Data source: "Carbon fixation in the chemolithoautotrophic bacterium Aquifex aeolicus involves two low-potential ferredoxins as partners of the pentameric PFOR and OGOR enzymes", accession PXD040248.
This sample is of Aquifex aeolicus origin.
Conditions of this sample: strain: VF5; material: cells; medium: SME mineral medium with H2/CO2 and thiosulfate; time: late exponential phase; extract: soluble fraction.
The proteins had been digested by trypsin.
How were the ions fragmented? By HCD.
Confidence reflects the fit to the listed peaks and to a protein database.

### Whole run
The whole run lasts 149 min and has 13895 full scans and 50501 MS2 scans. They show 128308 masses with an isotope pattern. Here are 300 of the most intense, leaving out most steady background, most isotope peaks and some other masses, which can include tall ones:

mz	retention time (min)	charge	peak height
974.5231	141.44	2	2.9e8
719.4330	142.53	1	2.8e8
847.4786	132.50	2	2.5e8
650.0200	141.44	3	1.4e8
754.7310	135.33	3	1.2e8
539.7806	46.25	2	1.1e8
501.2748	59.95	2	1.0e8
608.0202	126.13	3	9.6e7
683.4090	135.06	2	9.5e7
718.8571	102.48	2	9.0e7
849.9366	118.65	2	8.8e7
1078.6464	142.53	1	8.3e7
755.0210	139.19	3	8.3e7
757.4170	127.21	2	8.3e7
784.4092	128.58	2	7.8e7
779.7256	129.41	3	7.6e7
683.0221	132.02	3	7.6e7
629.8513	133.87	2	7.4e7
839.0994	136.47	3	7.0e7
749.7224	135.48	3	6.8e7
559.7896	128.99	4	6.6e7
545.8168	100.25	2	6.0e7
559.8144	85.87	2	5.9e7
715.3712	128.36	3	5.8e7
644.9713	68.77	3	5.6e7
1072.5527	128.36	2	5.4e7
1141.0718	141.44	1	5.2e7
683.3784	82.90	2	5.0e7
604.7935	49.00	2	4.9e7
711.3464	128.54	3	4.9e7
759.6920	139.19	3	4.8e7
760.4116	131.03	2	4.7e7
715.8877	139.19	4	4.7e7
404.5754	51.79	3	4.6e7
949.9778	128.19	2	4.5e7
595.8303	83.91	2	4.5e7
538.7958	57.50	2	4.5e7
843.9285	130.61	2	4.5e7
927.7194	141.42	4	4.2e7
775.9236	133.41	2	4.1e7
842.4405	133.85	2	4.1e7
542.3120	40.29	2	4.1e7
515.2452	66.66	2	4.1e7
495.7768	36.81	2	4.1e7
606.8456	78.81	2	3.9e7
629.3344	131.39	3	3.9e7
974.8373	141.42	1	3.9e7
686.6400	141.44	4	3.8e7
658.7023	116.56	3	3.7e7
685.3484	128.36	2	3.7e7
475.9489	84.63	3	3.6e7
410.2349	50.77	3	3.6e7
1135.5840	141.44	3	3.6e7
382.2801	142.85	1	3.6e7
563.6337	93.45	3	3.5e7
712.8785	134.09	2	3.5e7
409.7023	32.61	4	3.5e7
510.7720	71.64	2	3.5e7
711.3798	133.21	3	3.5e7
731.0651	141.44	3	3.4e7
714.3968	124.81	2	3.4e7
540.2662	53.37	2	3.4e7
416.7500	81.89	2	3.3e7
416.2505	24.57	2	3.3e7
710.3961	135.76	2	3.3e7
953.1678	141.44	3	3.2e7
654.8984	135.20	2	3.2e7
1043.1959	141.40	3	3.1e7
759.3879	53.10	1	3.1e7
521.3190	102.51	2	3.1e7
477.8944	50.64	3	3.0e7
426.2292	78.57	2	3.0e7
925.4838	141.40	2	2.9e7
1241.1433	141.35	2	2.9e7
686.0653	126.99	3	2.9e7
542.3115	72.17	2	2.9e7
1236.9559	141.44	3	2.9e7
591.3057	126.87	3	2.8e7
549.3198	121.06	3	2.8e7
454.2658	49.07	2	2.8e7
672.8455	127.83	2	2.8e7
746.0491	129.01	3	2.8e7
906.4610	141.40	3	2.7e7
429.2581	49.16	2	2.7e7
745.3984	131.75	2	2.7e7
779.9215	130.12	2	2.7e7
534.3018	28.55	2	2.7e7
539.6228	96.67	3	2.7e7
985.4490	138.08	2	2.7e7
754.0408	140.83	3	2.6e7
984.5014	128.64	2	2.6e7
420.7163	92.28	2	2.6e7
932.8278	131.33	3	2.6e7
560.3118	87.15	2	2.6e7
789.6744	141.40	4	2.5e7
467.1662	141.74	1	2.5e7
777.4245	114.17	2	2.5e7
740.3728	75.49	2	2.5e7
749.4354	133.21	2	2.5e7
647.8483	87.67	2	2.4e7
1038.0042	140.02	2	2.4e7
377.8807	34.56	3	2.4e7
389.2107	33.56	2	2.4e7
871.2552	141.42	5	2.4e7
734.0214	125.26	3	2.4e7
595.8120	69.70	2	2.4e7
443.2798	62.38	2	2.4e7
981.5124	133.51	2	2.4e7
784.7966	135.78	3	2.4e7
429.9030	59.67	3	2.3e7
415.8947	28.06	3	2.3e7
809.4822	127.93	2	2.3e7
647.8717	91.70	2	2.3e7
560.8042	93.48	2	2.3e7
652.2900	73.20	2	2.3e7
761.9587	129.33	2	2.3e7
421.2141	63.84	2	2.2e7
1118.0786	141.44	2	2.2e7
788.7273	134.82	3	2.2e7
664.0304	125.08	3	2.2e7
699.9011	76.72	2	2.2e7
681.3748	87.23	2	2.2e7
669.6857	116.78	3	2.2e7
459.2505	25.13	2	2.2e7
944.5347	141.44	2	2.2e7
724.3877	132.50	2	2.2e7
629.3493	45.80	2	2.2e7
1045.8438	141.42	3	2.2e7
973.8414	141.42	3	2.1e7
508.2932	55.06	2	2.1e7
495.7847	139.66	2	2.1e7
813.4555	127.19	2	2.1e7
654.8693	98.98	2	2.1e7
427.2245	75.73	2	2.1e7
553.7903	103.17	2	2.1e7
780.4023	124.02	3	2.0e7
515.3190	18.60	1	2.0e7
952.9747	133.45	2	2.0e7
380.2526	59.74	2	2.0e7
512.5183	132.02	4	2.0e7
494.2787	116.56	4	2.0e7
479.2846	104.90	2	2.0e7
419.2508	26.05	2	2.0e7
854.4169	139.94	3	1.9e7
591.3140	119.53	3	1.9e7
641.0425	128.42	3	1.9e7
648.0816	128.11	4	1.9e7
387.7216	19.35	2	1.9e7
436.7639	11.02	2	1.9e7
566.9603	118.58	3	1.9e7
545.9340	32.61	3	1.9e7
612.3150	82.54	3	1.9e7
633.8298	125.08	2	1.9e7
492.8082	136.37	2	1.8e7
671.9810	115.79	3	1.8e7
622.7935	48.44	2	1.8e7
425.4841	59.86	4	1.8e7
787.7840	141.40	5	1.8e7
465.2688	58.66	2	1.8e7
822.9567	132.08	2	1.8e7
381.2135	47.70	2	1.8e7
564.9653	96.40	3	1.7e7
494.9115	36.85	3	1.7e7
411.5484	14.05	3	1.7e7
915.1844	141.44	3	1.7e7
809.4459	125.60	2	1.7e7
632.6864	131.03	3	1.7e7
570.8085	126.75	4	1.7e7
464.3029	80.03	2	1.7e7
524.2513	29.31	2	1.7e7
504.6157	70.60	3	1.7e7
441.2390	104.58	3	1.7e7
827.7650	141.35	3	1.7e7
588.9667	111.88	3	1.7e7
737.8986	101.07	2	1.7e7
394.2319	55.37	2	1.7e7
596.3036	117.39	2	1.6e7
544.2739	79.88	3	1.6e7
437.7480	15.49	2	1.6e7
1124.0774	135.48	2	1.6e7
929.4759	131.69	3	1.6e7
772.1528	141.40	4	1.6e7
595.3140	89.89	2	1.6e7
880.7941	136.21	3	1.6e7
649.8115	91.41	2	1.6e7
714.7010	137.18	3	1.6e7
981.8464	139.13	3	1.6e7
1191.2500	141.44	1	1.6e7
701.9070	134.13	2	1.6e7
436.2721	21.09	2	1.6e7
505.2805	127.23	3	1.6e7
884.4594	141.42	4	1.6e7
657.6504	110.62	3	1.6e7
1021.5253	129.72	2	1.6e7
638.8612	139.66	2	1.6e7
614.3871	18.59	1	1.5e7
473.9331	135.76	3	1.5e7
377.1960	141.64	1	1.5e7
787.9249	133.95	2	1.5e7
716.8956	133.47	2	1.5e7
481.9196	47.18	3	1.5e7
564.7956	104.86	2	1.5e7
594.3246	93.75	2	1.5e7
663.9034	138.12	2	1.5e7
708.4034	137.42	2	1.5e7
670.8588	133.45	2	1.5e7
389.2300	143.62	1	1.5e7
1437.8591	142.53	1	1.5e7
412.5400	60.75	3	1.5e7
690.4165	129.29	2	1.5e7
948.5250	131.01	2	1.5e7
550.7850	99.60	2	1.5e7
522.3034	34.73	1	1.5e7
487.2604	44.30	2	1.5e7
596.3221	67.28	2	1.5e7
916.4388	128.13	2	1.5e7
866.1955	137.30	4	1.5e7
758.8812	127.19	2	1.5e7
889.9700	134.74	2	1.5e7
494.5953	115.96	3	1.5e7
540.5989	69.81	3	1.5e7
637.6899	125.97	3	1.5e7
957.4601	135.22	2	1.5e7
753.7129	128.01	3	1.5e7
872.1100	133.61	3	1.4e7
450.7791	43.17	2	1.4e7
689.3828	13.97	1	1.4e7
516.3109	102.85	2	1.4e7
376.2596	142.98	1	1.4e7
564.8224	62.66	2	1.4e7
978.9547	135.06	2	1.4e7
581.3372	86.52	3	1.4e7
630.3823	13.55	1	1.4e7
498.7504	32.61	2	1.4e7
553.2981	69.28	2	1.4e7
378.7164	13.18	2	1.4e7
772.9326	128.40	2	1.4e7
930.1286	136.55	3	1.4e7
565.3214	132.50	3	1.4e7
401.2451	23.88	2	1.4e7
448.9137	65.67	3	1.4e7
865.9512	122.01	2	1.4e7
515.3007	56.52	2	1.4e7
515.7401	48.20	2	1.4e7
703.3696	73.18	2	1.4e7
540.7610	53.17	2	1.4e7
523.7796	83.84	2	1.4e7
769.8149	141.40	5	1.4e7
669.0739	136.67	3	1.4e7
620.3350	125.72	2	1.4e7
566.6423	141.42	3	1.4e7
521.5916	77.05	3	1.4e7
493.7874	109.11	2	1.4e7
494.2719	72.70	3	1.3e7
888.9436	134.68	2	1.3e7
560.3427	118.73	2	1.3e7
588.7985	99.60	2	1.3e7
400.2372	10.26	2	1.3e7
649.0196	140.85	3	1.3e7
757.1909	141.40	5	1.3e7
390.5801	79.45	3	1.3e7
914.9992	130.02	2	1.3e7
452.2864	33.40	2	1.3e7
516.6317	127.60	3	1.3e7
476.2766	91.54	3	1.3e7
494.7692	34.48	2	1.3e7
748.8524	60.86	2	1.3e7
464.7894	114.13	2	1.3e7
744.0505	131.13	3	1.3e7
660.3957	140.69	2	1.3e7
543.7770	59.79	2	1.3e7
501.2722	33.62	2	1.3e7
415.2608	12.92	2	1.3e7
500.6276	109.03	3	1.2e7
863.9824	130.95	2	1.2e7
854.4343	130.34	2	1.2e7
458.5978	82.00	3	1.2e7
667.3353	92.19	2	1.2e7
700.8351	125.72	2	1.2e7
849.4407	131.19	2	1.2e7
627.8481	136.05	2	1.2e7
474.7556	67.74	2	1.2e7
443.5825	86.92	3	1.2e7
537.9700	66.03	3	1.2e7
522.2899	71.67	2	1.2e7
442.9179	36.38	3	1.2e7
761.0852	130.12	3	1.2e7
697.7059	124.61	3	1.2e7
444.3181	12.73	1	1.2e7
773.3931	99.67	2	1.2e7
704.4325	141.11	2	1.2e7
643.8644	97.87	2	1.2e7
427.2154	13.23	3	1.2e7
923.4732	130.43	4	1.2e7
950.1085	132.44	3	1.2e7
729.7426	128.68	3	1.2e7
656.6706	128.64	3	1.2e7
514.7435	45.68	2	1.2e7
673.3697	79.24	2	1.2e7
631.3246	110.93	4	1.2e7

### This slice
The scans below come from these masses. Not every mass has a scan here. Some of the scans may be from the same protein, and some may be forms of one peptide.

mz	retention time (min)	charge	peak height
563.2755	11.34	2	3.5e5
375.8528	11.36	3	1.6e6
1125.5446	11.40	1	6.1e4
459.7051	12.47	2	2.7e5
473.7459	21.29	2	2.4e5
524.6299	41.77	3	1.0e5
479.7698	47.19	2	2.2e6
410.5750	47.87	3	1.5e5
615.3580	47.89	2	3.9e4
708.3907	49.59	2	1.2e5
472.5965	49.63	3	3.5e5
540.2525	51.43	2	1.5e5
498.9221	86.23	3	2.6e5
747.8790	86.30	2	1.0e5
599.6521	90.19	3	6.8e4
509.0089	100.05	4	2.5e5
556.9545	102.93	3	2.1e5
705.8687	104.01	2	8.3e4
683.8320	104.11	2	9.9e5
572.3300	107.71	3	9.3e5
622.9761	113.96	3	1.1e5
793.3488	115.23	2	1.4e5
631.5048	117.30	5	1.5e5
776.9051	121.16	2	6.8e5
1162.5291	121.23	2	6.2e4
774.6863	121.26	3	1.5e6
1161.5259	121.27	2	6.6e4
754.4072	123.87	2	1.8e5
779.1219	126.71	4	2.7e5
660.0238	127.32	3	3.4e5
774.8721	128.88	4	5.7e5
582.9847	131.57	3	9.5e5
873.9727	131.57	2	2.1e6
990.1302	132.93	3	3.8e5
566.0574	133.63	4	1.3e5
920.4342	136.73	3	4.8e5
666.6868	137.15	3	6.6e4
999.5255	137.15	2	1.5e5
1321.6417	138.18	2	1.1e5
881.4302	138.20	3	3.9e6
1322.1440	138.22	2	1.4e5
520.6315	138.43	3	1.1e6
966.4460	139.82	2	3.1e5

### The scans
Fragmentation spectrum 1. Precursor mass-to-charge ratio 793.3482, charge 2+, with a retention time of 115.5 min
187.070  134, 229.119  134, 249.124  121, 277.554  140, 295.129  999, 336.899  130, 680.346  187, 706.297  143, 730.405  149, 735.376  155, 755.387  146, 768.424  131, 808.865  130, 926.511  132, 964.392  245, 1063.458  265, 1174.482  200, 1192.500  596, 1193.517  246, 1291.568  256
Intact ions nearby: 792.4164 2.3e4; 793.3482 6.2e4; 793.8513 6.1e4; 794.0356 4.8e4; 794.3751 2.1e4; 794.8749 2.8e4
Explained peaks:
ion	m/z
internal-EV	229.119
y2+	295.129
b8+	964.392
b9+	1063.458
b10-H2O+	1174.482
b10+	1192.500
b11+	1291.568
Ranking:
- GDKFEEEEVEVFE	very likely

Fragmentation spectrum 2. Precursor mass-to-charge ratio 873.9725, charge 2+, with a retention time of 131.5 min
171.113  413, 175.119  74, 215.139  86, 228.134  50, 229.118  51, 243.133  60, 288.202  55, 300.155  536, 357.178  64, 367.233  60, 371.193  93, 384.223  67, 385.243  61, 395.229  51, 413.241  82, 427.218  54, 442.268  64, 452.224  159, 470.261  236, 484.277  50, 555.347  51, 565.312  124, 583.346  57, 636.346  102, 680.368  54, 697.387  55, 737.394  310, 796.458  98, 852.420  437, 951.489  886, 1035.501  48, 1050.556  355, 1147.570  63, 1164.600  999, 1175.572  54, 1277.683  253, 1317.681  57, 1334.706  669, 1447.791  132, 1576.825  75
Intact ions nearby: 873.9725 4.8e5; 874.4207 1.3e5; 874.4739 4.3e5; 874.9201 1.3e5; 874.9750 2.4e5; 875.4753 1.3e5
Explained peaks:
ion	m/z
b2+	171.113
y1+	175.119
internal-EL-CO	215.139
internal-IN	228.134
internal-VE	229.118
internal-EL	243.133
b3+	300.155
internal-GINV	384.223
a4+	385.243
b4-H2O+	395.229
b4+	413.241
a5+	442.268
y3+	452.224
b5+	470.261
a6+	555.347
y4+	565.312
b6+	583.346
y5+	636.346
b7+	697.387
y6+	737.394
b8+	796.458
y7+	852.420
y8+	951.489
y9+	1050.556
y10-NH3+	1147.570
y10+	1164.600
y11+	1277.683
y12-NH3+	1317.681
y12+	1334.706
y13+	1447.791
y14+	1576.825
Ranking:
- AVELGINVVDTAINYR	near certain

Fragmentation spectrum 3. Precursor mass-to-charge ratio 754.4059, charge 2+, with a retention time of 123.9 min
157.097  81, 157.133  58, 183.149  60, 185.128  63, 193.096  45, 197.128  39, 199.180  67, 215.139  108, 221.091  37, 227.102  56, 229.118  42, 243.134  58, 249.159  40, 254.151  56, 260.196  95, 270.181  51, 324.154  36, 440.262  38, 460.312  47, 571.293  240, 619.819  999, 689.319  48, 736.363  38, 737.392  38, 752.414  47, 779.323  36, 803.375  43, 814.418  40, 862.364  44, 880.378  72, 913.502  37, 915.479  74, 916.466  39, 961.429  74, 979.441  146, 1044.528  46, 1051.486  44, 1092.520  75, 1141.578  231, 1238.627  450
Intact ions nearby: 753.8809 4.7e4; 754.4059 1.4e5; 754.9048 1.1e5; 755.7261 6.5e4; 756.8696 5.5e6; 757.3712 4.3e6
Explained peaks:
ion	m/z
b2+	157.097
internal-PE	227.102
y2+	260.196
b3+	270.181
internal-PPE	324.154
y4+	460.312
y9++	571.293
y10++	619.819
y6+	752.414
internal-PPEYYE	779.323
y7+	915.479
y8+	1044.528
y9+	1141.578
y10+	1238.627
Ranking:
- GVIPPEYYETVLK	near certain

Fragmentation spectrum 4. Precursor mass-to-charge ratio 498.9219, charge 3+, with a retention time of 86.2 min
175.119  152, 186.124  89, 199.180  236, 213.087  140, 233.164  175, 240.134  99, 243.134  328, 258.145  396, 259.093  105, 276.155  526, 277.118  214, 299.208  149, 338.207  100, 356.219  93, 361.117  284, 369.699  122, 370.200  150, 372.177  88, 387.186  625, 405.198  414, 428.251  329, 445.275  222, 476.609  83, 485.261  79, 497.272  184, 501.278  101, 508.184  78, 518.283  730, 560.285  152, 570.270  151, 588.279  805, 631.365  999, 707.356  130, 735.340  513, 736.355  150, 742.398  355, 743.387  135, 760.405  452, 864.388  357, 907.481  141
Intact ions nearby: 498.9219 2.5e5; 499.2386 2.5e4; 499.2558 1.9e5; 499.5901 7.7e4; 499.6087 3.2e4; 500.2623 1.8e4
Explained peaks:
ion	m/z
internal-EL	243.134
y2-H2O+	258.145
internal-EE	259.093
y2+	276.155
internal-FE	277.118
b3+	299.208
internal-ELL-H2O	338.207
internal-ELL	356.219
internal-AEC[Carbamidomethyl]	361.117
internal-LEE	372.177
y3-H2O+	387.186
y3+	405.198
b4+	428.251
internal-ELLE	485.261
internal-AEC[Carbamidomethyl]F	508.184
y4+	518.283
a5+	560.285
b5-H2O+	570.270
b5+	588.279
y5+	631.365
a6+	707.356
b6+	735.340
y6-H2O+	742.398
y6-NH3+	743.387
y6+	760.405
b7+	864.388
y7+	907.481
Ranking:
- KVAEC[Carbamidomethyl]FELLEEK	near certain

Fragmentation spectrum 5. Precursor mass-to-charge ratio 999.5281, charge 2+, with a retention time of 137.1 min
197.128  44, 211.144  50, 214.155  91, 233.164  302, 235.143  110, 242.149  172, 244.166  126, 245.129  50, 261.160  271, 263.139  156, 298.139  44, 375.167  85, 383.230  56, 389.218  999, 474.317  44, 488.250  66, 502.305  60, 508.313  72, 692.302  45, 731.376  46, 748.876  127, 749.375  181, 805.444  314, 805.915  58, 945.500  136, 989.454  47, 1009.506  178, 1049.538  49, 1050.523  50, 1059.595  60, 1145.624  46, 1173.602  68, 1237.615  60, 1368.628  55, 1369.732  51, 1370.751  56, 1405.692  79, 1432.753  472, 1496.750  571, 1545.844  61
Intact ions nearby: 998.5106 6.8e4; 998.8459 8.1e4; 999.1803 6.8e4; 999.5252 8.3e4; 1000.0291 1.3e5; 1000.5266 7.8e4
Explained peaks:
ion	m/z
internal-LP	211.144
internal-IQ-CO	214.155
a2+	233.164
internal-IQ	242.149
b2+	261.160
internal-PEA	298.139
internal-PYN	375.167
b3+	389.218
internal-LPYN	488.250
b4+	502.305
y4+	508.313
y13++	748.876
y13++ isotope	749.375
y7+	805.444
y9-CH4SO+	945.500
y9+	1009.506
y13-CH4SO+	1432.753
y13+	1496.750
Ranking:
- FIQLPYNLGM[Oxidation]PEAFTLK	very likely

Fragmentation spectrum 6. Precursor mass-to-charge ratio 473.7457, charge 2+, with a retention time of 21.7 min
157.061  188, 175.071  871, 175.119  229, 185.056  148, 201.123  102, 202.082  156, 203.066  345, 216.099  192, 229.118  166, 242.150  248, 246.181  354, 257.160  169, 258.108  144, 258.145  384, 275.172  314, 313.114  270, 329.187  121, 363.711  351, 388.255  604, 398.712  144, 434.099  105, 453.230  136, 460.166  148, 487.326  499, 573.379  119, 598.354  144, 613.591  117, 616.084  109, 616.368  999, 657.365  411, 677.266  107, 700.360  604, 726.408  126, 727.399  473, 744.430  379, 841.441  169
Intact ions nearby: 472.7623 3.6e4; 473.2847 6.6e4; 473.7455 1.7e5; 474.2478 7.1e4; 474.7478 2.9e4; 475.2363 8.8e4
Explained peaks:
ion	m/z
a2+	175.071
b2-H2O+	185.056
internal-EV-CO	201.123
b2+	203.066
internal-SQ	216.099
internal-EV	229.118
internal-LQ	242.150
y2-H2O+	257.160
internal-QE	258.108
y2-NH3+	258.145
y2+	275.172
b3-H2O+	313.114
y6-H2O++	363.711
y3+	388.255
b4+	460.166
y4+	487.326
y5-H2O+	598.354
y5+	616.368
y6-H2O+	726.408
y6-NH3+	727.399
y6+	744.430
Ranking:
- DSQEVLQK	near certain

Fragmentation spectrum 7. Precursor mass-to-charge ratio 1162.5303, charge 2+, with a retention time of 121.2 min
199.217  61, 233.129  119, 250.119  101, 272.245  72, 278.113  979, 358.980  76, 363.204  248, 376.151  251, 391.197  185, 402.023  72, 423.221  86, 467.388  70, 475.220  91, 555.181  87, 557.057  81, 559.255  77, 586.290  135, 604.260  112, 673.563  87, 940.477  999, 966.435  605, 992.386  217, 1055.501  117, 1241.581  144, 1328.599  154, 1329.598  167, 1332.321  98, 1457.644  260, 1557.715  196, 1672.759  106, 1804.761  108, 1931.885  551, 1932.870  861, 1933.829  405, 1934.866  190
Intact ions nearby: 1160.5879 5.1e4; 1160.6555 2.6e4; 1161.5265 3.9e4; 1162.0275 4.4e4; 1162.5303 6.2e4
Explained peaks:
ion	m/z
a3+	250.119
b3+	278.113
a4+	363.204
internal-PYD	376.151
b4+	391.197
y3+	423.221
internal-PYDV	475.220
y4+	586.290
internal-PYDVE	604.260
y7+	940.477
y16++	966.435
y8+	1055.501
y10+	1241.581
y11+	1328.599
y11+ isotope	1329.598
y12+	1457.644
y16+	1931.885
Ranking:
- GGYIPYDVESGEDPKEYFEK at M+2	very likely

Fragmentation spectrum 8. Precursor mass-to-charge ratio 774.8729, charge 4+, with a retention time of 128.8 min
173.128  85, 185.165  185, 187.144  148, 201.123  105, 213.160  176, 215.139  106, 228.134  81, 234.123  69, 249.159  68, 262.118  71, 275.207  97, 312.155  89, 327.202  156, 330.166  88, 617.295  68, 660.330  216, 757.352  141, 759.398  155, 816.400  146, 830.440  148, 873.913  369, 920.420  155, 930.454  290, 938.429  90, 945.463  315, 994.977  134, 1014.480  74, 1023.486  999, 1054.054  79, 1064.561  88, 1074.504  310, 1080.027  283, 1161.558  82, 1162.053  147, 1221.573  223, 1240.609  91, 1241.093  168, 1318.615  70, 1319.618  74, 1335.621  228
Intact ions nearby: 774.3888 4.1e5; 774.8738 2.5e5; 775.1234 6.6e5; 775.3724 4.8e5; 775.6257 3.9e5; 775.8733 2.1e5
Explained peaks:
ion	m/z
a2+	173.128
internal-TI-CO	187.144
b2+	201.123
internal-TI	215.139
y2+	275.207
b3-H2O+	312.155
b3+	330.166
b6+	617.295
b8-H2O+	757.352
y13++	816.400
y14++	873.913
b9-H2O+	920.420
y15++	930.454
b9+	938.429
y16++	994.977
y17-H2O++	1014.480
y17++	1023.486
y18++	1080.027
y19++	1161.558
y19++ isotope	1162.053
Ranking:
- LSEMGVGTYLGELDEETDRGYYETIKK	very likely

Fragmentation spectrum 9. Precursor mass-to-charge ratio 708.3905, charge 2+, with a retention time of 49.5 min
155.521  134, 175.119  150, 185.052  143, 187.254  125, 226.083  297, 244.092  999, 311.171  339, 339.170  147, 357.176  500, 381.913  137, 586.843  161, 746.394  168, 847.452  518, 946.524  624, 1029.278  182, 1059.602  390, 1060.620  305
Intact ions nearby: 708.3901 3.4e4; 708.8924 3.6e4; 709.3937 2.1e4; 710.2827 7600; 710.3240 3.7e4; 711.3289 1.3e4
Explained peaks:
ion	m/z
b2-H2O+	226.083
b2+	244.092
b3-H2O+	339.170
b3+	357.176
y10++	586.843
y6+	746.394
y7+	847.452
y8+	946.524
y9+	1059.602
Ranking:
- ENIIVTDKVQEK	very likely

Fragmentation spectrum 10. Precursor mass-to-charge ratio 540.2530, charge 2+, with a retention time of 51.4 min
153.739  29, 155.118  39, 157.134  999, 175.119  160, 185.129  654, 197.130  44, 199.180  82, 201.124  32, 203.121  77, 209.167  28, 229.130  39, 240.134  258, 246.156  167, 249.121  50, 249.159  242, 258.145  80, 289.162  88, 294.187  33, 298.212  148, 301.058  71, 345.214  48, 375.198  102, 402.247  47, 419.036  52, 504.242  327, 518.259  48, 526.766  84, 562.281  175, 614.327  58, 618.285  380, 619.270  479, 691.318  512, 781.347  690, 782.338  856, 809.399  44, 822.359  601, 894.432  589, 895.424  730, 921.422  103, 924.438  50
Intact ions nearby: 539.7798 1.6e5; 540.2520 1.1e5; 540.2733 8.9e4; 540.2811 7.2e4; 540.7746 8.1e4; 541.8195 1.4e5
Explained peaks:
ion	m/z
y1+	175.119
b3-H2O+	240.134
b3+	258.145
y2+	289.162
y3+	402.247
y4+	562.281
y5+	691.318
y6+	822.359
y7+	921.422
Ranking:
- GTVMEC[Carbamidomethyl]INR	near certain
Probably mixed in: AIIYNEEAR, charge 2, m/z 539.78; its peaks: b2+ 185.129, y2+ 246.156, b3+ 298.212, y3+ 375.198, y4+ 504.242, y5+ 618.285, y6+ 781.347, y7+ 894.432

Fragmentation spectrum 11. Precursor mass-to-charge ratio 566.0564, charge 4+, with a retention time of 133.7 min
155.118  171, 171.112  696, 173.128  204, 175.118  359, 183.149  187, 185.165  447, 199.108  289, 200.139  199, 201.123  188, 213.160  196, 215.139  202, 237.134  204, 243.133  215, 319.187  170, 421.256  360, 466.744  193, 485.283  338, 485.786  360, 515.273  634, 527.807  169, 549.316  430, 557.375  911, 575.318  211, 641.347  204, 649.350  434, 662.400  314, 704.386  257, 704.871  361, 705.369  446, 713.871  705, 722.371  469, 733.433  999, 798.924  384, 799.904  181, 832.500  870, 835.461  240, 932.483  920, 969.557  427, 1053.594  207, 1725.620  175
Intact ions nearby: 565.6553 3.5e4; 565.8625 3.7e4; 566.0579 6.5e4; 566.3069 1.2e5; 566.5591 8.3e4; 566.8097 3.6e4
Explained peaks:
ion	m/z
internal-GL	171.112
y1+	175.118
internal-LE-CO	215.139
internal-VH	237.134
internal-LE	243.133
y3+	421.256
y8++	485.283
y8++ isotope	485.786
y4+	549.316
y11++	649.350
y5+	662.400
y12-H2O++	704.871
y12-H2O++ isotope	705.369
y12++	713.871
y6+	733.433
y14++	798.924
y7+	832.500
b7+	835.461
y8+	969.557
Ranking:
- LKEFFGLENDVHVAIQFVR	near certain

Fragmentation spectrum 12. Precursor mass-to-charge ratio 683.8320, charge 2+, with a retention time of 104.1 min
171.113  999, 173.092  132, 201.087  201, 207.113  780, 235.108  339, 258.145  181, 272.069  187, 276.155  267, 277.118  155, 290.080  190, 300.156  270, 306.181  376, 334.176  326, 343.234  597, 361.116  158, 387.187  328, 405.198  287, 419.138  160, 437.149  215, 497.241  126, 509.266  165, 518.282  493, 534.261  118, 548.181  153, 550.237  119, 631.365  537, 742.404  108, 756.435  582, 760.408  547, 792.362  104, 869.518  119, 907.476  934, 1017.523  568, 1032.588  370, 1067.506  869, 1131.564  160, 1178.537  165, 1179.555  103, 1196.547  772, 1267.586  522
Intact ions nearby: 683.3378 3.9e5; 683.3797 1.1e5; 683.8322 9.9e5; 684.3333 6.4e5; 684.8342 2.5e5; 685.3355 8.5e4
Against scan 4, the neutral mass is about 128.09 Da lighter. Recurring here: that scan's y2+, y3+, y4+, y5+, y6+ and y7+. Shifted by that mass: that scan's b3+ to 171.113 (b2+ here), b4+ to 300.156 (b3+ here).
Explained peaks:
ion	m/z
b2+	171.113
internal-AE-CO	173.092
internal-AE	201.087
y2-H2O+	258.145
internal-EC[Carbamidomethyl]-H2O	272.069
y2+	276.155
internal-FE	277.118
internal-EC[Carbamidomethyl]	290.080
b3+	300.156
internal-AEC[Carbamidomethyl]	361.116
y3-H2O+	387.187
y3+	405.198
internal-EC[Carbamidomethyl]F-H2O	419.138
internal-EC[Carbamidomethyl]F	437.149
y4+	518.282
y8++	534.261
y5+	631.365
y6-H2O+	742.404
y6+	760.408
y7+	907.476
y8+	1067.506
y9-H2O+	1178.537
y9+	1196.547
y10+	1267.586
Ranking:
- VAEC[Carbamidomethyl]FELLEEK	near certain

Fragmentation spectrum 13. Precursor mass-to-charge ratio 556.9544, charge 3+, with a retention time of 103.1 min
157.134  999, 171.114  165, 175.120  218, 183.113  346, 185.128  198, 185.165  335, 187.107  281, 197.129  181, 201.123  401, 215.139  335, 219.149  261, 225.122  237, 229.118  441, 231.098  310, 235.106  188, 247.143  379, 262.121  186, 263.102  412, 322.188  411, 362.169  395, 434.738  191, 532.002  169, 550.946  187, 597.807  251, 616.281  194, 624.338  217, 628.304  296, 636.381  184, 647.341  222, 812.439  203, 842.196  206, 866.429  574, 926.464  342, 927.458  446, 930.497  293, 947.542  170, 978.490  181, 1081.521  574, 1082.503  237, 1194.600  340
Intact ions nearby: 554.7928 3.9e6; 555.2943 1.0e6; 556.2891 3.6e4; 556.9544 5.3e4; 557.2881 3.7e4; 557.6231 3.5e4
Explained peaks:
ion	m/z
a2+	201.123
b2+	229.118
y10++	597.807
y11++	647.341
y7+	866.429
y9+	1081.521
y10+	1194.600
Ranking:
- IDFVLSQGEEEFKK	very likely

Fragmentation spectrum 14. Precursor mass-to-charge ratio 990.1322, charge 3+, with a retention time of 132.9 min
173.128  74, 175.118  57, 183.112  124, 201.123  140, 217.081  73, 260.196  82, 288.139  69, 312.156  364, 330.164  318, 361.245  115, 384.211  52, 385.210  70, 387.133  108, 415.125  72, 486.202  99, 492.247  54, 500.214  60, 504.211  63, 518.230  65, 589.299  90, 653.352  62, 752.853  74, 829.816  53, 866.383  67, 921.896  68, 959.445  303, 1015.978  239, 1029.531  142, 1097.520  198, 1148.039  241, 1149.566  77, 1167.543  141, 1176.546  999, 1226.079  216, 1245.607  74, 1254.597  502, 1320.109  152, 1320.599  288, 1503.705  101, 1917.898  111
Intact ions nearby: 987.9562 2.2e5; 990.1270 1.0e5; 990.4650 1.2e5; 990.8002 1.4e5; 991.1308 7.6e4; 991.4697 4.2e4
Relative to scan 8, this peptide measures about 128.09 Da lighter. The peaks in common include scan 8's b2+ and b3+. Shifted by that mass, divided by the ion's charge: scan 8's y17++ to 959.445 (y16++ here), y18++ to 1015.978 (y17++ here), y19++ to 1097.520 (y18++ here).
Explained peaks:
ion	m/z
a2+	173.128
b2-H2O+	183.112
b2+	201.123
internal-SE	217.081
y2+	260.196
internal-MGV	288.139
b3-H2O+	312.156
b3+	330.164
y3+	361.245
b5-H2O+	500.214
b5+	518.230
y5+	653.352
y16++	959.445
y17++	1015.978
y8+	1029.531
y18++	1097.520
y19++	1148.039
y20-H2O++	1167.543
y20++	1176.546
y21++	1226.079
y10+	1245.607
y22++	1254.597
y23++	1320.109
y23++ isotope	1320.599
y12+	1503.705
y16+	1917.898
Ranking:
- LSEMGVGTYLGELDEETDRGYYETIK	near certain

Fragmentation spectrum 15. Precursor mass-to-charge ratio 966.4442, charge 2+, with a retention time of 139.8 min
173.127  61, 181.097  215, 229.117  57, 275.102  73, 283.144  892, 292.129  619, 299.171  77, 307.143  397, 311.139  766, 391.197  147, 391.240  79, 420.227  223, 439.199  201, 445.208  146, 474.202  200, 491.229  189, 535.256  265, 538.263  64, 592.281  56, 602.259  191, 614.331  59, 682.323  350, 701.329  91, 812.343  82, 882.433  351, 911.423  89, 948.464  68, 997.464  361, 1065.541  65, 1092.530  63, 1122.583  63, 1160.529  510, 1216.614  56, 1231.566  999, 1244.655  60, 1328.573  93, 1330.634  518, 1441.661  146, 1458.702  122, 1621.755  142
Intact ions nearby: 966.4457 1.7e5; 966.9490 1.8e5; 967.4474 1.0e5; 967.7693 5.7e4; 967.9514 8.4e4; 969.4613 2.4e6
Explained peaks:
ion	m/z
internal-DI	229.117
a2+	283.144
internal-YQ	292.129
internal-QVA	299.171
y2+	307.143
b2+	311.139
internal-YQV	391.197
y3+	420.227
internal-FYQ	439.199
b3+	474.202
y4+	535.256
internal-FYQV	538.263
b4+	602.259
y5+	682.323
b5+	701.329
y7+	882.433
y8+	997.464
y9+	1160.529
y10+	1231.566
y11+	1330.634
y12-NH3+	1441.661
y12+	1458.702
y13+	1621.755
Ranking:
- YFYQVAYDSLFDIC[Carbamidomethyl]K	near certain

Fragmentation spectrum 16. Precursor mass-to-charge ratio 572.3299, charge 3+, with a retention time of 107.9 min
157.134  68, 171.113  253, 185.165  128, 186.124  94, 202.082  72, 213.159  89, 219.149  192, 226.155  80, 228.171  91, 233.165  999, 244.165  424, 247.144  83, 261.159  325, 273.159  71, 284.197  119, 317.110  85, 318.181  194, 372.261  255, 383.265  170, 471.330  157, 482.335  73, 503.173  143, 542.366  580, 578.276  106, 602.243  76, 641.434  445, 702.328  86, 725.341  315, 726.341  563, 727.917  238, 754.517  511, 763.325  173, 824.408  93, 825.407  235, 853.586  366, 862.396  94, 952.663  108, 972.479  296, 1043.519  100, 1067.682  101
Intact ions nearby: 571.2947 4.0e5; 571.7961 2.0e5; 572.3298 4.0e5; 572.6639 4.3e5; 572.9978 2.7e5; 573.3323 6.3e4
Explained peaks:
ion	m/z
internal-VL-CO	185.165
internal-NS	202.082
internal-VL	213.159
y2-H2O+	226.155
internal-VK	228.171
a2+	233.165
y2+	244.165
b2+	261.159
internal-LVA	284.197
internal-DNS	317.110
y3+	372.261
internal-VLVA	383.265
y4+	471.330
y5+	542.366
y6+	641.434
y14++	727.917
y7+	754.517
b7+	763.325
y8+	853.586
b8+	862.396
y9+	952.663
y10+	1067.682
Ranking:
- FLADNSDVVLVAVKPK	near certain
Probably mixed in: VAFVFC[Carbamidomethyl]VGSR, charge 2, m/z 571.30; its peaks: b2+ 171.113, b3+ 318.181, y5+ 578.276, y6+ 725.341, y7+ 824.408

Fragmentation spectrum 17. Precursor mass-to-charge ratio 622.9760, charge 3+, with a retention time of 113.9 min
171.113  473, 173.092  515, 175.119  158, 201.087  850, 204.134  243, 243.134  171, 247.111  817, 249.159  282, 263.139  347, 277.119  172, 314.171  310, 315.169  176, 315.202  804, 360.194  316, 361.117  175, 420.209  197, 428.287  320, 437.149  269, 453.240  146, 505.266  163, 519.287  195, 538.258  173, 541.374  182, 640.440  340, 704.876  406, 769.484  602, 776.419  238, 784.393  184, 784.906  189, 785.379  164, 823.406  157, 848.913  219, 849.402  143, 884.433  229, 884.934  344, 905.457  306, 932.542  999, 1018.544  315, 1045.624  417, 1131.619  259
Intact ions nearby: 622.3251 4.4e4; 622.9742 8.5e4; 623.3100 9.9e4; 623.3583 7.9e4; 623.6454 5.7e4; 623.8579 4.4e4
Against scan 12, the neutral mass is about 500.26 Da heavier. The peaks in common include scan 12's b2+. Shifted by that mass, divided by the ion's charge: that scan's y2+ to 776.419 (y7+ here), y3+ to 905.457 (y8+ here), y4+ to 1018.544 (y9+ here), y5+ to 1131.619 (y10+ here), y8++ to 784.393 (y13++ here).
Explained peaks:
ion	m/z
b2+	171.113
y2+	204.134
y3-H2O+	315.169
internal-AEC[Carbamidomethyl]	361.117
y4+	420.209
internal-EC[Carbamidomethyl]F	437.149
y8++	453.240
y5+	519.287
y7+	776.419
y13++	784.393
b14-H2O++	823.406
y14++	848.913
y15++	884.433
y15++ isotope	884.934
y8+	905.457
y9+	1018.544
y10+	1131.619
Ranking:
- VAEC[Carbamidomethyl]FELLEEKVSEGK	near certain
Probably mixed in: AEIYEVILPAK, charge 2, m/z 623.36; its peaks: b2+ 201.087, b3+ 314.171, y3+ 315.202, y4+ 428.287, y5+ 541.374, y6+ 640.440, y7+ 769.484

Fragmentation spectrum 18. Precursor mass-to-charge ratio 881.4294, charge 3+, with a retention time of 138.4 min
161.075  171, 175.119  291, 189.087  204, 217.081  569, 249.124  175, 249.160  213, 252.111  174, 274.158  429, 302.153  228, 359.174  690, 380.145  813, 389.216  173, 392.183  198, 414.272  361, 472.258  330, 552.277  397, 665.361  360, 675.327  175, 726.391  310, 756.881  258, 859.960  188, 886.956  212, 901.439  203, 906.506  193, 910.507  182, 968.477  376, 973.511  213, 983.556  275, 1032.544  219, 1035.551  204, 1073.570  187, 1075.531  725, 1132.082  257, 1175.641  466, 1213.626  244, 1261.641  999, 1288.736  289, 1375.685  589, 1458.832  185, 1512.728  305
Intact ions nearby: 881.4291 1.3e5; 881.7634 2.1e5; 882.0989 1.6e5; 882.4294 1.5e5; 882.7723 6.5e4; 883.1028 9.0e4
Explained peaks:
ion	m/z
y1+	175.119
a2+	189.087
b2+	217.081
internal-HN	252.111
b3+	380.145
y3+	389.216
internal-DYI	392.183
y4+	552.277
y5+	665.361
y12++	756.881
y14++	886.956
y7+	906.506
y15++	968.477
y8+	1035.551
y17++	1075.531
y18++	1132.082
y10+	1261.641
y11+	1375.685
y12+	1512.728
Ranking:
- TDYIDVYFLHNPEEQLLYVDR	near certain

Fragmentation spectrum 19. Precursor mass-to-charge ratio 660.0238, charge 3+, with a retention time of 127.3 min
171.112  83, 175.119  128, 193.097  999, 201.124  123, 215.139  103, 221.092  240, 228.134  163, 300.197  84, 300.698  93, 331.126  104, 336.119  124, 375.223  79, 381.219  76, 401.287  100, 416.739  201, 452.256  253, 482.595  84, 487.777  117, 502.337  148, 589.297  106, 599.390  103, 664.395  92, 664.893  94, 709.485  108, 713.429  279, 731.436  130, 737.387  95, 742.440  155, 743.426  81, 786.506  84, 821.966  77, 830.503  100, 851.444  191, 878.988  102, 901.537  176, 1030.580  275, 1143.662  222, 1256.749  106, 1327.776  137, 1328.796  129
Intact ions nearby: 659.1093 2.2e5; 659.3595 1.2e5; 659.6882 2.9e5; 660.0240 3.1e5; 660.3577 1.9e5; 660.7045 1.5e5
Explained peaks: none
Ranking: no reliable match

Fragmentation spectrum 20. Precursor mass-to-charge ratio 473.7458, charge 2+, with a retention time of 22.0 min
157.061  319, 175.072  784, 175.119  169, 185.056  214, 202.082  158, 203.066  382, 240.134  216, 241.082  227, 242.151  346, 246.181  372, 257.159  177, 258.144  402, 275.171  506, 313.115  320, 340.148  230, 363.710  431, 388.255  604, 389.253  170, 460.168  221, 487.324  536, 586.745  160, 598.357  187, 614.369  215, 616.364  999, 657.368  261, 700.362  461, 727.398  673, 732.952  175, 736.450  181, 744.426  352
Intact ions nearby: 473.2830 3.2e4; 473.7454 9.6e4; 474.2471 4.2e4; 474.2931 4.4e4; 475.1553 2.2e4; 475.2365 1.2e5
The same precursor as scan 6 and at about the same time. Recurring here: scan 6's b2+, b4+, y2+, y3+, y4+, y5+ and y6+.
Explained peaks:
ion	m/z
a2+	175.072
b2-H2O+	185.056
b2+	203.066
internal-LQ	242.151
y2-H2O+	257.159
y2-NH3+	258.144
y2+	275.171
b3-H2O+	313.115
y6-H2O++	363.710
y3+	388.255
b4+	460.168
y4+	487.324
y5-H2O+	598.357
y5+	616.364
y6-NH3+	727.398
y6+	744.426
Ranking:
- DSQEVLQK	near certain

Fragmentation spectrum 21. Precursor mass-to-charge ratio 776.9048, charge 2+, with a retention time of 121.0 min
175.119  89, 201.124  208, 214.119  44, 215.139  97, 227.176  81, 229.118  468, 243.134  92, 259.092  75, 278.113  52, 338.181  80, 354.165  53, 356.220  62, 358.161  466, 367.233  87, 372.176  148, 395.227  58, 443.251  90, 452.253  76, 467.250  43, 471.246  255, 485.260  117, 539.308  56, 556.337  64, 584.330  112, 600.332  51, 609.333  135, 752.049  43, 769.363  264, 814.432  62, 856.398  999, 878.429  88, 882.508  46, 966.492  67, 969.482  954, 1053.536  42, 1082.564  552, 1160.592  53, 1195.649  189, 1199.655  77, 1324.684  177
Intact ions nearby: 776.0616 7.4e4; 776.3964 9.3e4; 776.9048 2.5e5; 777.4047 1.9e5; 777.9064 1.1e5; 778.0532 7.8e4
Explained peaks:
ion	m/z
y1+	175.119
a2+	201.124
internal-TL	215.139
internal-LL	227.176
b2+	229.118
internal-EL	243.134
internal-EE	259.092
y2+	338.181
internal-EEL-H2O	354.165
internal-ELL	356.220
b3+	358.161
internal-EEL	372.176
a4+	443.251
b4+	471.246
internal-EELL	485.260
a5+	556.337
b5+	584.330
y5+	609.333
y6+	769.363
y7+	856.398
y8+	969.482
y9+	1082.564
y10+	1195.649
y11+	1324.684
Ranking:
- VEELLLSC[Carbamidomethyl]GTLYR	near certain

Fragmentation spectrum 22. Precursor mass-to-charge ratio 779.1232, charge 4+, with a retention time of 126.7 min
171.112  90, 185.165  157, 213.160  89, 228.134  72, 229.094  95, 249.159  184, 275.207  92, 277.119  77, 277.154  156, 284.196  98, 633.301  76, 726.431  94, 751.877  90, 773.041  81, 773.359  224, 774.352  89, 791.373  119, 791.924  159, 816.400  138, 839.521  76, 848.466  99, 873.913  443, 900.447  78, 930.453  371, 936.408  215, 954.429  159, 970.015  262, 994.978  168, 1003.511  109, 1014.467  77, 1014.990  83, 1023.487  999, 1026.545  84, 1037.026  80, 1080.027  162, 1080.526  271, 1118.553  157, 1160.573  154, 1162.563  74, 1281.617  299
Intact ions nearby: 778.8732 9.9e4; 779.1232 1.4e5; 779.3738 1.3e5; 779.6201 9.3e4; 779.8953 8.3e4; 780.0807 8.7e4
Explained peaks:
ion	m/z
internal-LG	171.112
internal-YL-CO	249.159
y2+	275.207
internal-YL	277.154
b6+	633.301
y12++	751.877
b8-H2O+	773.359
y13++	816.400
y14++	873.913
y15++	930.453
b9-H2O+	936.408
b9+	954.429
y16++	994.978
b10-CH4SO+	1003.511
y17++	1023.487
y18++	1080.027
y18++ isotope	1080.526
y22-NH3++	1281.617
Ranking:
- LSEM[Oxidation]GVGTYLGELDEETDRGYYETIKK at M+1	very likely

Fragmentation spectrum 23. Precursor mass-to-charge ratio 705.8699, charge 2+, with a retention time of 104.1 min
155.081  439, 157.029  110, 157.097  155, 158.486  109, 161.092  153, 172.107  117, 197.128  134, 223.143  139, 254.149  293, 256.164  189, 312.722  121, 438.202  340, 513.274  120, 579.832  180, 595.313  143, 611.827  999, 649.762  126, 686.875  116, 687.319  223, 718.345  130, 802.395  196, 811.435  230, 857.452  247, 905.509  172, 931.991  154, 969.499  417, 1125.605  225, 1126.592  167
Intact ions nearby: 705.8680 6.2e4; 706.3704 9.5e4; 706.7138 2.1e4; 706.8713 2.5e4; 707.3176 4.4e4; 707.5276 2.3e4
Explained peaks:
ion	m/z
a2+	161.092
internal-PGV	254.149
y4+	438.202
y12++	611.827
y7+	811.435
y9-CH4SO+	905.509
y9+	969.499
y11+	1125.605
Ranking:
- STPGVGTFLIGM[Oxidation]SK	very likely

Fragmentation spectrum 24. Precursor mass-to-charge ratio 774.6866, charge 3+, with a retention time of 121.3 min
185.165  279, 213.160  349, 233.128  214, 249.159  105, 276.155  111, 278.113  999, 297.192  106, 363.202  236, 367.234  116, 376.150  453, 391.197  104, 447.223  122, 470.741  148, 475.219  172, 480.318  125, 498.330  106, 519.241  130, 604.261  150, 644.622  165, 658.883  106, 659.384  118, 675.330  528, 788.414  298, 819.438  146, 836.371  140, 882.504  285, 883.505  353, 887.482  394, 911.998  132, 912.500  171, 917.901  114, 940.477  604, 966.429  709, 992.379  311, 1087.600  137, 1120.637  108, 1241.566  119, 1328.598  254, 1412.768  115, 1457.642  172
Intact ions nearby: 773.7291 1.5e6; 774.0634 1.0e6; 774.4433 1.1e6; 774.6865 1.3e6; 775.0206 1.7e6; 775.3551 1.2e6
Explained peaks:
ion	m/z
y2+	276.155
b3+	278.113
a4+	363.202
internal-PYD	376.150
b4+	391.197
y7++	470.741
internal-PYDV	475.219
internal-PYDVE	604.261
y14++	836.371
y15++	917.901
y7+	940.477
y16++	966.429
y10+	1241.566
y11+	1328.598
y12+	1457.642
Ranking:
- GGYIPYDVESGEDPKEYFEK	very likely
Probably mixed in: VIITAPAKNPDITVVLGVNEEK, charge 3, m/z 774.11; its peaks: b2+ 213.160, b5+ 498.330, y4+ 519.241, y6+ 675.330, y7+ 788.414, y8+ 887.482, y10+ 1087.600, b11+ 1120.637, y13+ 1412.768

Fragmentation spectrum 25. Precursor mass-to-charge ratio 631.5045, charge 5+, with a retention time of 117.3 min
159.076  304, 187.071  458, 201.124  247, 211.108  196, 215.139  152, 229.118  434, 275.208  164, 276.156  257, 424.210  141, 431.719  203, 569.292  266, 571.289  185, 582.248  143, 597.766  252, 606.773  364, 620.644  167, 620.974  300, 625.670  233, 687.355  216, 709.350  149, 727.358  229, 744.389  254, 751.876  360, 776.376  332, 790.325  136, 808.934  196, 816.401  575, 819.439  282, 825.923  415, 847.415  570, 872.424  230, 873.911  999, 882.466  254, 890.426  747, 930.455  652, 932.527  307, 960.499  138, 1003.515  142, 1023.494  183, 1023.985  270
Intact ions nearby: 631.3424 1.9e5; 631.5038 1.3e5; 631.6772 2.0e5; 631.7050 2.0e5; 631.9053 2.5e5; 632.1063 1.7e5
Explained peaks:
ion	m/z
b2+	201.124
y2+	275.208
y15+++	620.644
y15+++ isotope	620.974
y11++	687.355
y12++	751.876
y13++	816.401
y14++	873.911
y15++	930.455
y17++	1023.494
Ranking:
- LSEM[Carbamidomethyl]GVGTYLGELDEETDRGYYETIKK	long shot
- LSE[Carbamidomethyl]MGVGTYLGELDEETDRGYYETIKK	long shot
Localization is not certain.

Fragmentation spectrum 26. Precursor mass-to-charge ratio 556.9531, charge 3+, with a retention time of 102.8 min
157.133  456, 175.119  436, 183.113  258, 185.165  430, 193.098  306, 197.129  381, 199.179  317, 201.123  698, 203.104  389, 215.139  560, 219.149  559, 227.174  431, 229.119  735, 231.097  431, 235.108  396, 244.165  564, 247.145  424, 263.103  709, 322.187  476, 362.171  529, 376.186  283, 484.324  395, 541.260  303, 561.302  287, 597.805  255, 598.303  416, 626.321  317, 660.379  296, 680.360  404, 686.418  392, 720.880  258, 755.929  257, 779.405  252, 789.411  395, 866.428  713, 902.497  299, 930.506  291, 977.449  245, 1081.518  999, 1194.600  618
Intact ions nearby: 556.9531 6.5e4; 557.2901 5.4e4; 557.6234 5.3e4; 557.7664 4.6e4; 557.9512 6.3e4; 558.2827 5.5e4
Same precursor as scan 13 and at about the same time. Shared peaks include scan 13's b2+, y7+, y9+, y10+ and y10++.
Explained peaks:
ion	m/z
a2+	201.123
b2+	229.119
internal-DFV	362.171
b3+	376.186
y9++	541.260
y10++	597.805
y5+	680.360
y12++	720.880
y7+	866.428
y8-NH3+	977.449
y9+	1081.518
y10+	1194.600
Ranking:
- IDFVLSQGEEEFKK	very likely

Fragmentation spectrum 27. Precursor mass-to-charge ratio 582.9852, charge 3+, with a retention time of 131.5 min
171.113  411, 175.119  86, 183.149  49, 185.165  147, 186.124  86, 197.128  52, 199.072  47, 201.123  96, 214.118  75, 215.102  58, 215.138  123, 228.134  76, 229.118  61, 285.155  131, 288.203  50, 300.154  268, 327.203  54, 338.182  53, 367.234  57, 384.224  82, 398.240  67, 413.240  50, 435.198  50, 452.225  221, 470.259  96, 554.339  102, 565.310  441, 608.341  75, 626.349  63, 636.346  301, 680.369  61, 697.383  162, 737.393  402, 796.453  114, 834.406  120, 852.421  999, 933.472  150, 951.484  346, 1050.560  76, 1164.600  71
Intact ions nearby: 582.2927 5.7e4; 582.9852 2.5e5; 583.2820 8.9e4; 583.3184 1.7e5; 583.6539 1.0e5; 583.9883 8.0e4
Same neutral mass as scan 2, at another charge and at about the same time. The peaks in common include that scan's y3+, y4+, y5+, y6+, y7+, y8+, y9+ and y10+.
Explained peaks:
ion	m/z
b2+	171.113
y1+	175.119
internal-NV-CO	186.124
internal-VE-CO	201.123
internal-NV	214.118
internal-VD	215.102
internal-IN	228.134
internal-VE	229.118
internal-GIN	285.155
b3+	300.154
internal-INV	327.203
y2+	338.182
internal-GINV	384.224
internal-LGIN	398.240
b4+	413.240
y3-NH3+	435.198
y3+	452.225
b5+	470.259
y4+	565.310
y5+	636.346
b7+	697.383
y6+	737.393
b8+	796.453
y7-H2O+	834.406
y7+	852.421
y8-H2O+	933.472
y8+	951.484
y9+	1050.560
y10+	1164.600
Ranking:
- AVELGINVVDTAINYR	near certain

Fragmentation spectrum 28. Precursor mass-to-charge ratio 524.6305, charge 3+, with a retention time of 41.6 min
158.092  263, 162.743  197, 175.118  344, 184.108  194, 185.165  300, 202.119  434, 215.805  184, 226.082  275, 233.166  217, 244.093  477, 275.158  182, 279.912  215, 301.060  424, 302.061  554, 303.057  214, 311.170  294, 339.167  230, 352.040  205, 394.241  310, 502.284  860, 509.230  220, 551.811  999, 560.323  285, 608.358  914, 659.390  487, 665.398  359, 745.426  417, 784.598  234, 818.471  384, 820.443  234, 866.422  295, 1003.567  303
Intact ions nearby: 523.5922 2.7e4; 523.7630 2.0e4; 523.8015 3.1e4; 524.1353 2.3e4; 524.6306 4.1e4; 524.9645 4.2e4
Explained peaks:
ion	m/z
y1-NH3+	158.092
y1+	175.118
b2-H2O+	226.082
b2+	244.093
b3-H2O+	339.167
y6++	394.241
y8++	502.284
y9++	551.811
y4+	560.323
y10++	608.358
y5+	659.390
y8+	1003.567
Ranking:
- ENIIVTDKVQEKR	near certain

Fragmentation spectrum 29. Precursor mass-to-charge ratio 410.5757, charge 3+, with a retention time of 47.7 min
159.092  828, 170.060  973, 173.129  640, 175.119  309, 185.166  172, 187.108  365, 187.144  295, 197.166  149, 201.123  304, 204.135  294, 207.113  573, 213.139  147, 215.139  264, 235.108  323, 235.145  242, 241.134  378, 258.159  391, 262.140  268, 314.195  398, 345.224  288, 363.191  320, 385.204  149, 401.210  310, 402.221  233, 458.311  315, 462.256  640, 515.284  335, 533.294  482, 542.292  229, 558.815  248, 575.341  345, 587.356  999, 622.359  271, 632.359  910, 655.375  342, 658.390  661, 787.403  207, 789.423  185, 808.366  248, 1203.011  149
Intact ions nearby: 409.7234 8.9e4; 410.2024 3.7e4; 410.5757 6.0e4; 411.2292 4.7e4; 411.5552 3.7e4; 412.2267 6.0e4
Explained peaks:
ion	m/z
y2+	262.140
y3+	363.191
y4+	462.256
b10-H2O++	533.294
b5+	542.292
y10++	558.815
y5+	575.341
b6+	655.375
Ranking:
- LGKENIIVTDK	very likely

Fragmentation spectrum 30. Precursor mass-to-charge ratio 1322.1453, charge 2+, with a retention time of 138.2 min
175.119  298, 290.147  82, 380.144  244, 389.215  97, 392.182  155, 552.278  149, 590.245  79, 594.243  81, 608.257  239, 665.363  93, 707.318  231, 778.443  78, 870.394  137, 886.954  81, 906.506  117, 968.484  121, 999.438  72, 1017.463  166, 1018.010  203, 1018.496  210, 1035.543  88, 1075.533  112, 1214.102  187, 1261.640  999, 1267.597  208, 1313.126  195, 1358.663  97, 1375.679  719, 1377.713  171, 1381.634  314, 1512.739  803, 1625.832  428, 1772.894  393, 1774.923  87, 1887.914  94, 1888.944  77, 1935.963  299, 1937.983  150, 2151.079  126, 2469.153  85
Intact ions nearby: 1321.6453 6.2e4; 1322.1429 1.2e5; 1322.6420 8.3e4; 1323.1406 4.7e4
Explained peaks:
ion	m/z
y1+	175.119
y2+	290.147
b3+	380.144
y3+	389.215
internal-DYI	392.182
y4+	552.278
b5-H2O+	590.245
b5+	608.257
y5+	665.363
b6+	707.318
y6+	778.443
b7+	870.394
y14++	886.954
y7+	906.506
y15++	968.484
b8-H2O+	999.438
b8+	1017.463
y16++	1018.010
y8+	1035.543
y17++	1075.533
y10+	1261.640
b10+	1267.597
precursor-NH3++	1313.126
y11-NH3+	1358.663
y11+	1375.679
b11+	1381.634
y12+	1512.739
y13+	1625.832
y14+	1772.894
y15+	1935.963
Ranking:
- TDYIDVYFLHNPEEQLLYVDR at M+1	near certain

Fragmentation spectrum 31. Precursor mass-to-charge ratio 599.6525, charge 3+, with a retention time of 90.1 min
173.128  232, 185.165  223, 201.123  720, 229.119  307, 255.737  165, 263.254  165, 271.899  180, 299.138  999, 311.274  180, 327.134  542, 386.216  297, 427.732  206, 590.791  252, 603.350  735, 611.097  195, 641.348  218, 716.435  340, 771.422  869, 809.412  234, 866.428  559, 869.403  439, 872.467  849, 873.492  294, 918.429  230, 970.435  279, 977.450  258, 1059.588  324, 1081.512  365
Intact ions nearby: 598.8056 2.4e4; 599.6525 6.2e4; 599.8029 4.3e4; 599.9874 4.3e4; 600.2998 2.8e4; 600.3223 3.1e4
Explained peaks:
ion	m/z
b5+	603.350
b6+	716.435
y6+	809.412
y7+	866.428
y8-NH3+	977.450
y9+	1081.512
Ranking:
- KIDFVLSQGEEEFKK	very likely

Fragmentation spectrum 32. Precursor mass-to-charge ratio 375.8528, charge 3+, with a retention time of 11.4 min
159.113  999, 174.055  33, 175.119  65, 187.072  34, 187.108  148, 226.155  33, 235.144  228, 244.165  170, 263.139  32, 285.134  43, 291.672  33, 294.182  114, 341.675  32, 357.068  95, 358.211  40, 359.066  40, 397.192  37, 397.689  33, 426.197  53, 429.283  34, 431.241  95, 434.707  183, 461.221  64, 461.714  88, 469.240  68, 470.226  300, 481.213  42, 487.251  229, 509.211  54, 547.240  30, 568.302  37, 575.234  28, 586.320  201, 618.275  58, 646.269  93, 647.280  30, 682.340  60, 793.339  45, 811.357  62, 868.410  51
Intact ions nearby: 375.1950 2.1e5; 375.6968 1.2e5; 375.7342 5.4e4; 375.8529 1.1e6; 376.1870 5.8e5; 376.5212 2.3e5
Explained peaks:
ion	m/z
a2+	159.113
internal-GE	187.072
b2+	187.108
internal-HF	285.134
y2+	294.182
y5++	341.675
y6-H2O++	397.192
b5-H2O+	426.197
y3+	431.241
y7++	434.707
y8-H2O++	461.221
y8-NH3++	461.714
y8++	470.226
b9-H2O++	481.213
y4+	568.302
y5+	682.340
y7+	868.410
Ranking:
- SVAGENHHFK	near certain

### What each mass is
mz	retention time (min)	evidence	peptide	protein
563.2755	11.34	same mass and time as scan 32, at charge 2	SVAGENHHFK	NADP-dependent oxidoreductase domain-containing protein (O66660)
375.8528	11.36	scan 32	SVAGENHHFK	NADP-dependent oxidoreductase domain-containing protein (O66660)
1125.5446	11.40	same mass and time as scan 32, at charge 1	SVAGENHHFK	NADP-dependent oxidoreductase domain-containing protein (O66660)
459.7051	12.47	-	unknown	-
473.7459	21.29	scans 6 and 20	DSQEVLQK	proC
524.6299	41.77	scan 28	ENIIVTDKVQEKR	proC
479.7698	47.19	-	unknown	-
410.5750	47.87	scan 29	LGKENIIVTDK	proC
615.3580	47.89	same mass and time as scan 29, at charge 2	LGKENIIVTDK	proC
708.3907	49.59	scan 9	ENIIVTDKVQEK	proC
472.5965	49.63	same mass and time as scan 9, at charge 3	ENIIVTDKVQEK	proC
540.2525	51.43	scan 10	GTVMEC[Carbamidomethyl]INR	proC
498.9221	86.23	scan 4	KVAEC[Carbamidomethyl]FELLEEK	NADP-dependent oxidoreductase domain-containing protein (O66660)
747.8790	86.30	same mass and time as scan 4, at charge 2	KVAEC[Carbamidomethyl]FELLEEK	NADP-dependent oxidoreductase domain-containing protein (O66660)
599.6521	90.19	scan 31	KIDFVLSQGEEEFKK	DUF86 domain-containing protein (O67584)
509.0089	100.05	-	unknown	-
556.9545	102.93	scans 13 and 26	IDFVLSQGEEEFKK	DUF86 domain-containing protein (O67584)
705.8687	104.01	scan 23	STPGVGTFLIGM[Oxidation]SK	NADP-dependent oxidoreductase domain-containing protein (O66660)
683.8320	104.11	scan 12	VAEC[Carbamidomethyl]FELLEEK	NADP-dependent oxidoreductase domain-containing protein (O66660)
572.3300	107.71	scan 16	FLADNSDVVLVAVKPK	proC
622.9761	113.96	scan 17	VAEC[Carbamidomethyl]FELLEEKVSEGK	NADP-dependent oxidoreductase domain-containing protein (O66660)
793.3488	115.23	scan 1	GDKFEEEEVEVFE	MPN domain-containing protein (O67597)
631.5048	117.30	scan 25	LSEM[Carbamidomethyl]GVGTYLGELDEETDRGYYETIKK (only a guess)	NADP-dependent oxidoreductase domain-containing protein (O66660), if the peptide is right
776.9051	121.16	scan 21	VEELLLSC[Carbamidomethyl]GTLYR	proC
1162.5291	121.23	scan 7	GGYIPYDVESGEDPKEYFEK at M+2	NADP-dependent oxidoreductase domain-containing protein (O66660)
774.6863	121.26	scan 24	GGYIPYDVESGEDPKEYFEK	NADP-dependent oxidoreductase domain-containing protein (O66660)
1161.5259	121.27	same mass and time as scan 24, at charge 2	GGYIPYDVESGEDPKEYFEK	NADP-dependent oxidoreductase domain-containing protein (O66660)
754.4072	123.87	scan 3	GVIPPEYYETVLK	DUF86 domain-containing protein (O67584)
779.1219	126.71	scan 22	LSEM[Oxidation]GVGTYLGELDEETDRGYYETIKK at M+1	NADP-dependent oxidoreductase domain-containing protein (O66660)
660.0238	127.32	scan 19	unknown	-
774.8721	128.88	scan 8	LSEMGVGTYLGELDEETDRGYYETIKK	NADP-dependent oxidoreductase domain-containing protein (O66660)
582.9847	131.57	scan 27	AVELGINVVDTAINYR	NADP-dependent oxidoreductase domain-containing protein (O66660)
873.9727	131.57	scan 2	AVELGINVVDTAINYR	NADP-dependent oxidoreductase domain-containing protein (O66660)
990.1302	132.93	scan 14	LSEMGVGTYLGELDEETDRGYYETIK	NADP-dependent oxidoreductase domain-containing protein (O66660)
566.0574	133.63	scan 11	LKEFFGLENDVHVAIQFVR	NADP-dependent oxidoreductase domain-containing protein (O66660)
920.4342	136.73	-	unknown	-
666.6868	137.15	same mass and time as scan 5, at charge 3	FIQLPYNLGM[Oxidation]PEAFTLK	NADP-dependent oxidoreductase domain-containing protein (O66660)
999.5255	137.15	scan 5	FIQLPYNLGM[Oxidation]PEAFTLK	NADP-dependent oxidoreductase domain-containing protein (O66660)
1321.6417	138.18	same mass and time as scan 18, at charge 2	TDYIDVYFLHNPEEQLLYVDR	NADP-dependent oxidoreductase domain-containing protein (O66660)
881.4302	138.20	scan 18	TDYIDVYFLHNPEEQLLYVDR	NADP-dependent oxidoreductase domain-containing protein (O66660)
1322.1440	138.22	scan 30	TDYIDVYFLHNPEEQLLYVDR at M+1	NADP-dependent oxidoreductase domain-containing protein (O66660)
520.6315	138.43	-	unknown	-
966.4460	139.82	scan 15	YFYQVAYDSLFDIC[Carbamidomethyl]K	DUF86 domain-containing protein (O67584)

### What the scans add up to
- Scans 2, 4, 5, 7, 8, 11, 12, 14, 17, 18, 22, 23, 24, 27, 30 and 32: 12 peptides of NADP-dependent oxidoreductase domain-containing protein (aq_323, O66660). These scans cover residues 11-53, 79-98, 136-156, 162-178, 211-237 and 278-310 of its 336 residues. Scan 25 may belong here too.
- Scans 3, 13, 15, 26 and 31: 4 peptides of DUF86 domain-containing protein (aq_1668, O67584). These scans cover residues 164-178, 188-202 and 225-237 of its 293 residues.
- Scans 6, 9, 10, 16, 20, 21, 28 and 29: 7 peptides of Pyrroline-5-carboxylate reductase (proC, O66553). These scans cover residues 30-45, 61-84, 146-158 and 249-257 of its 265 residues.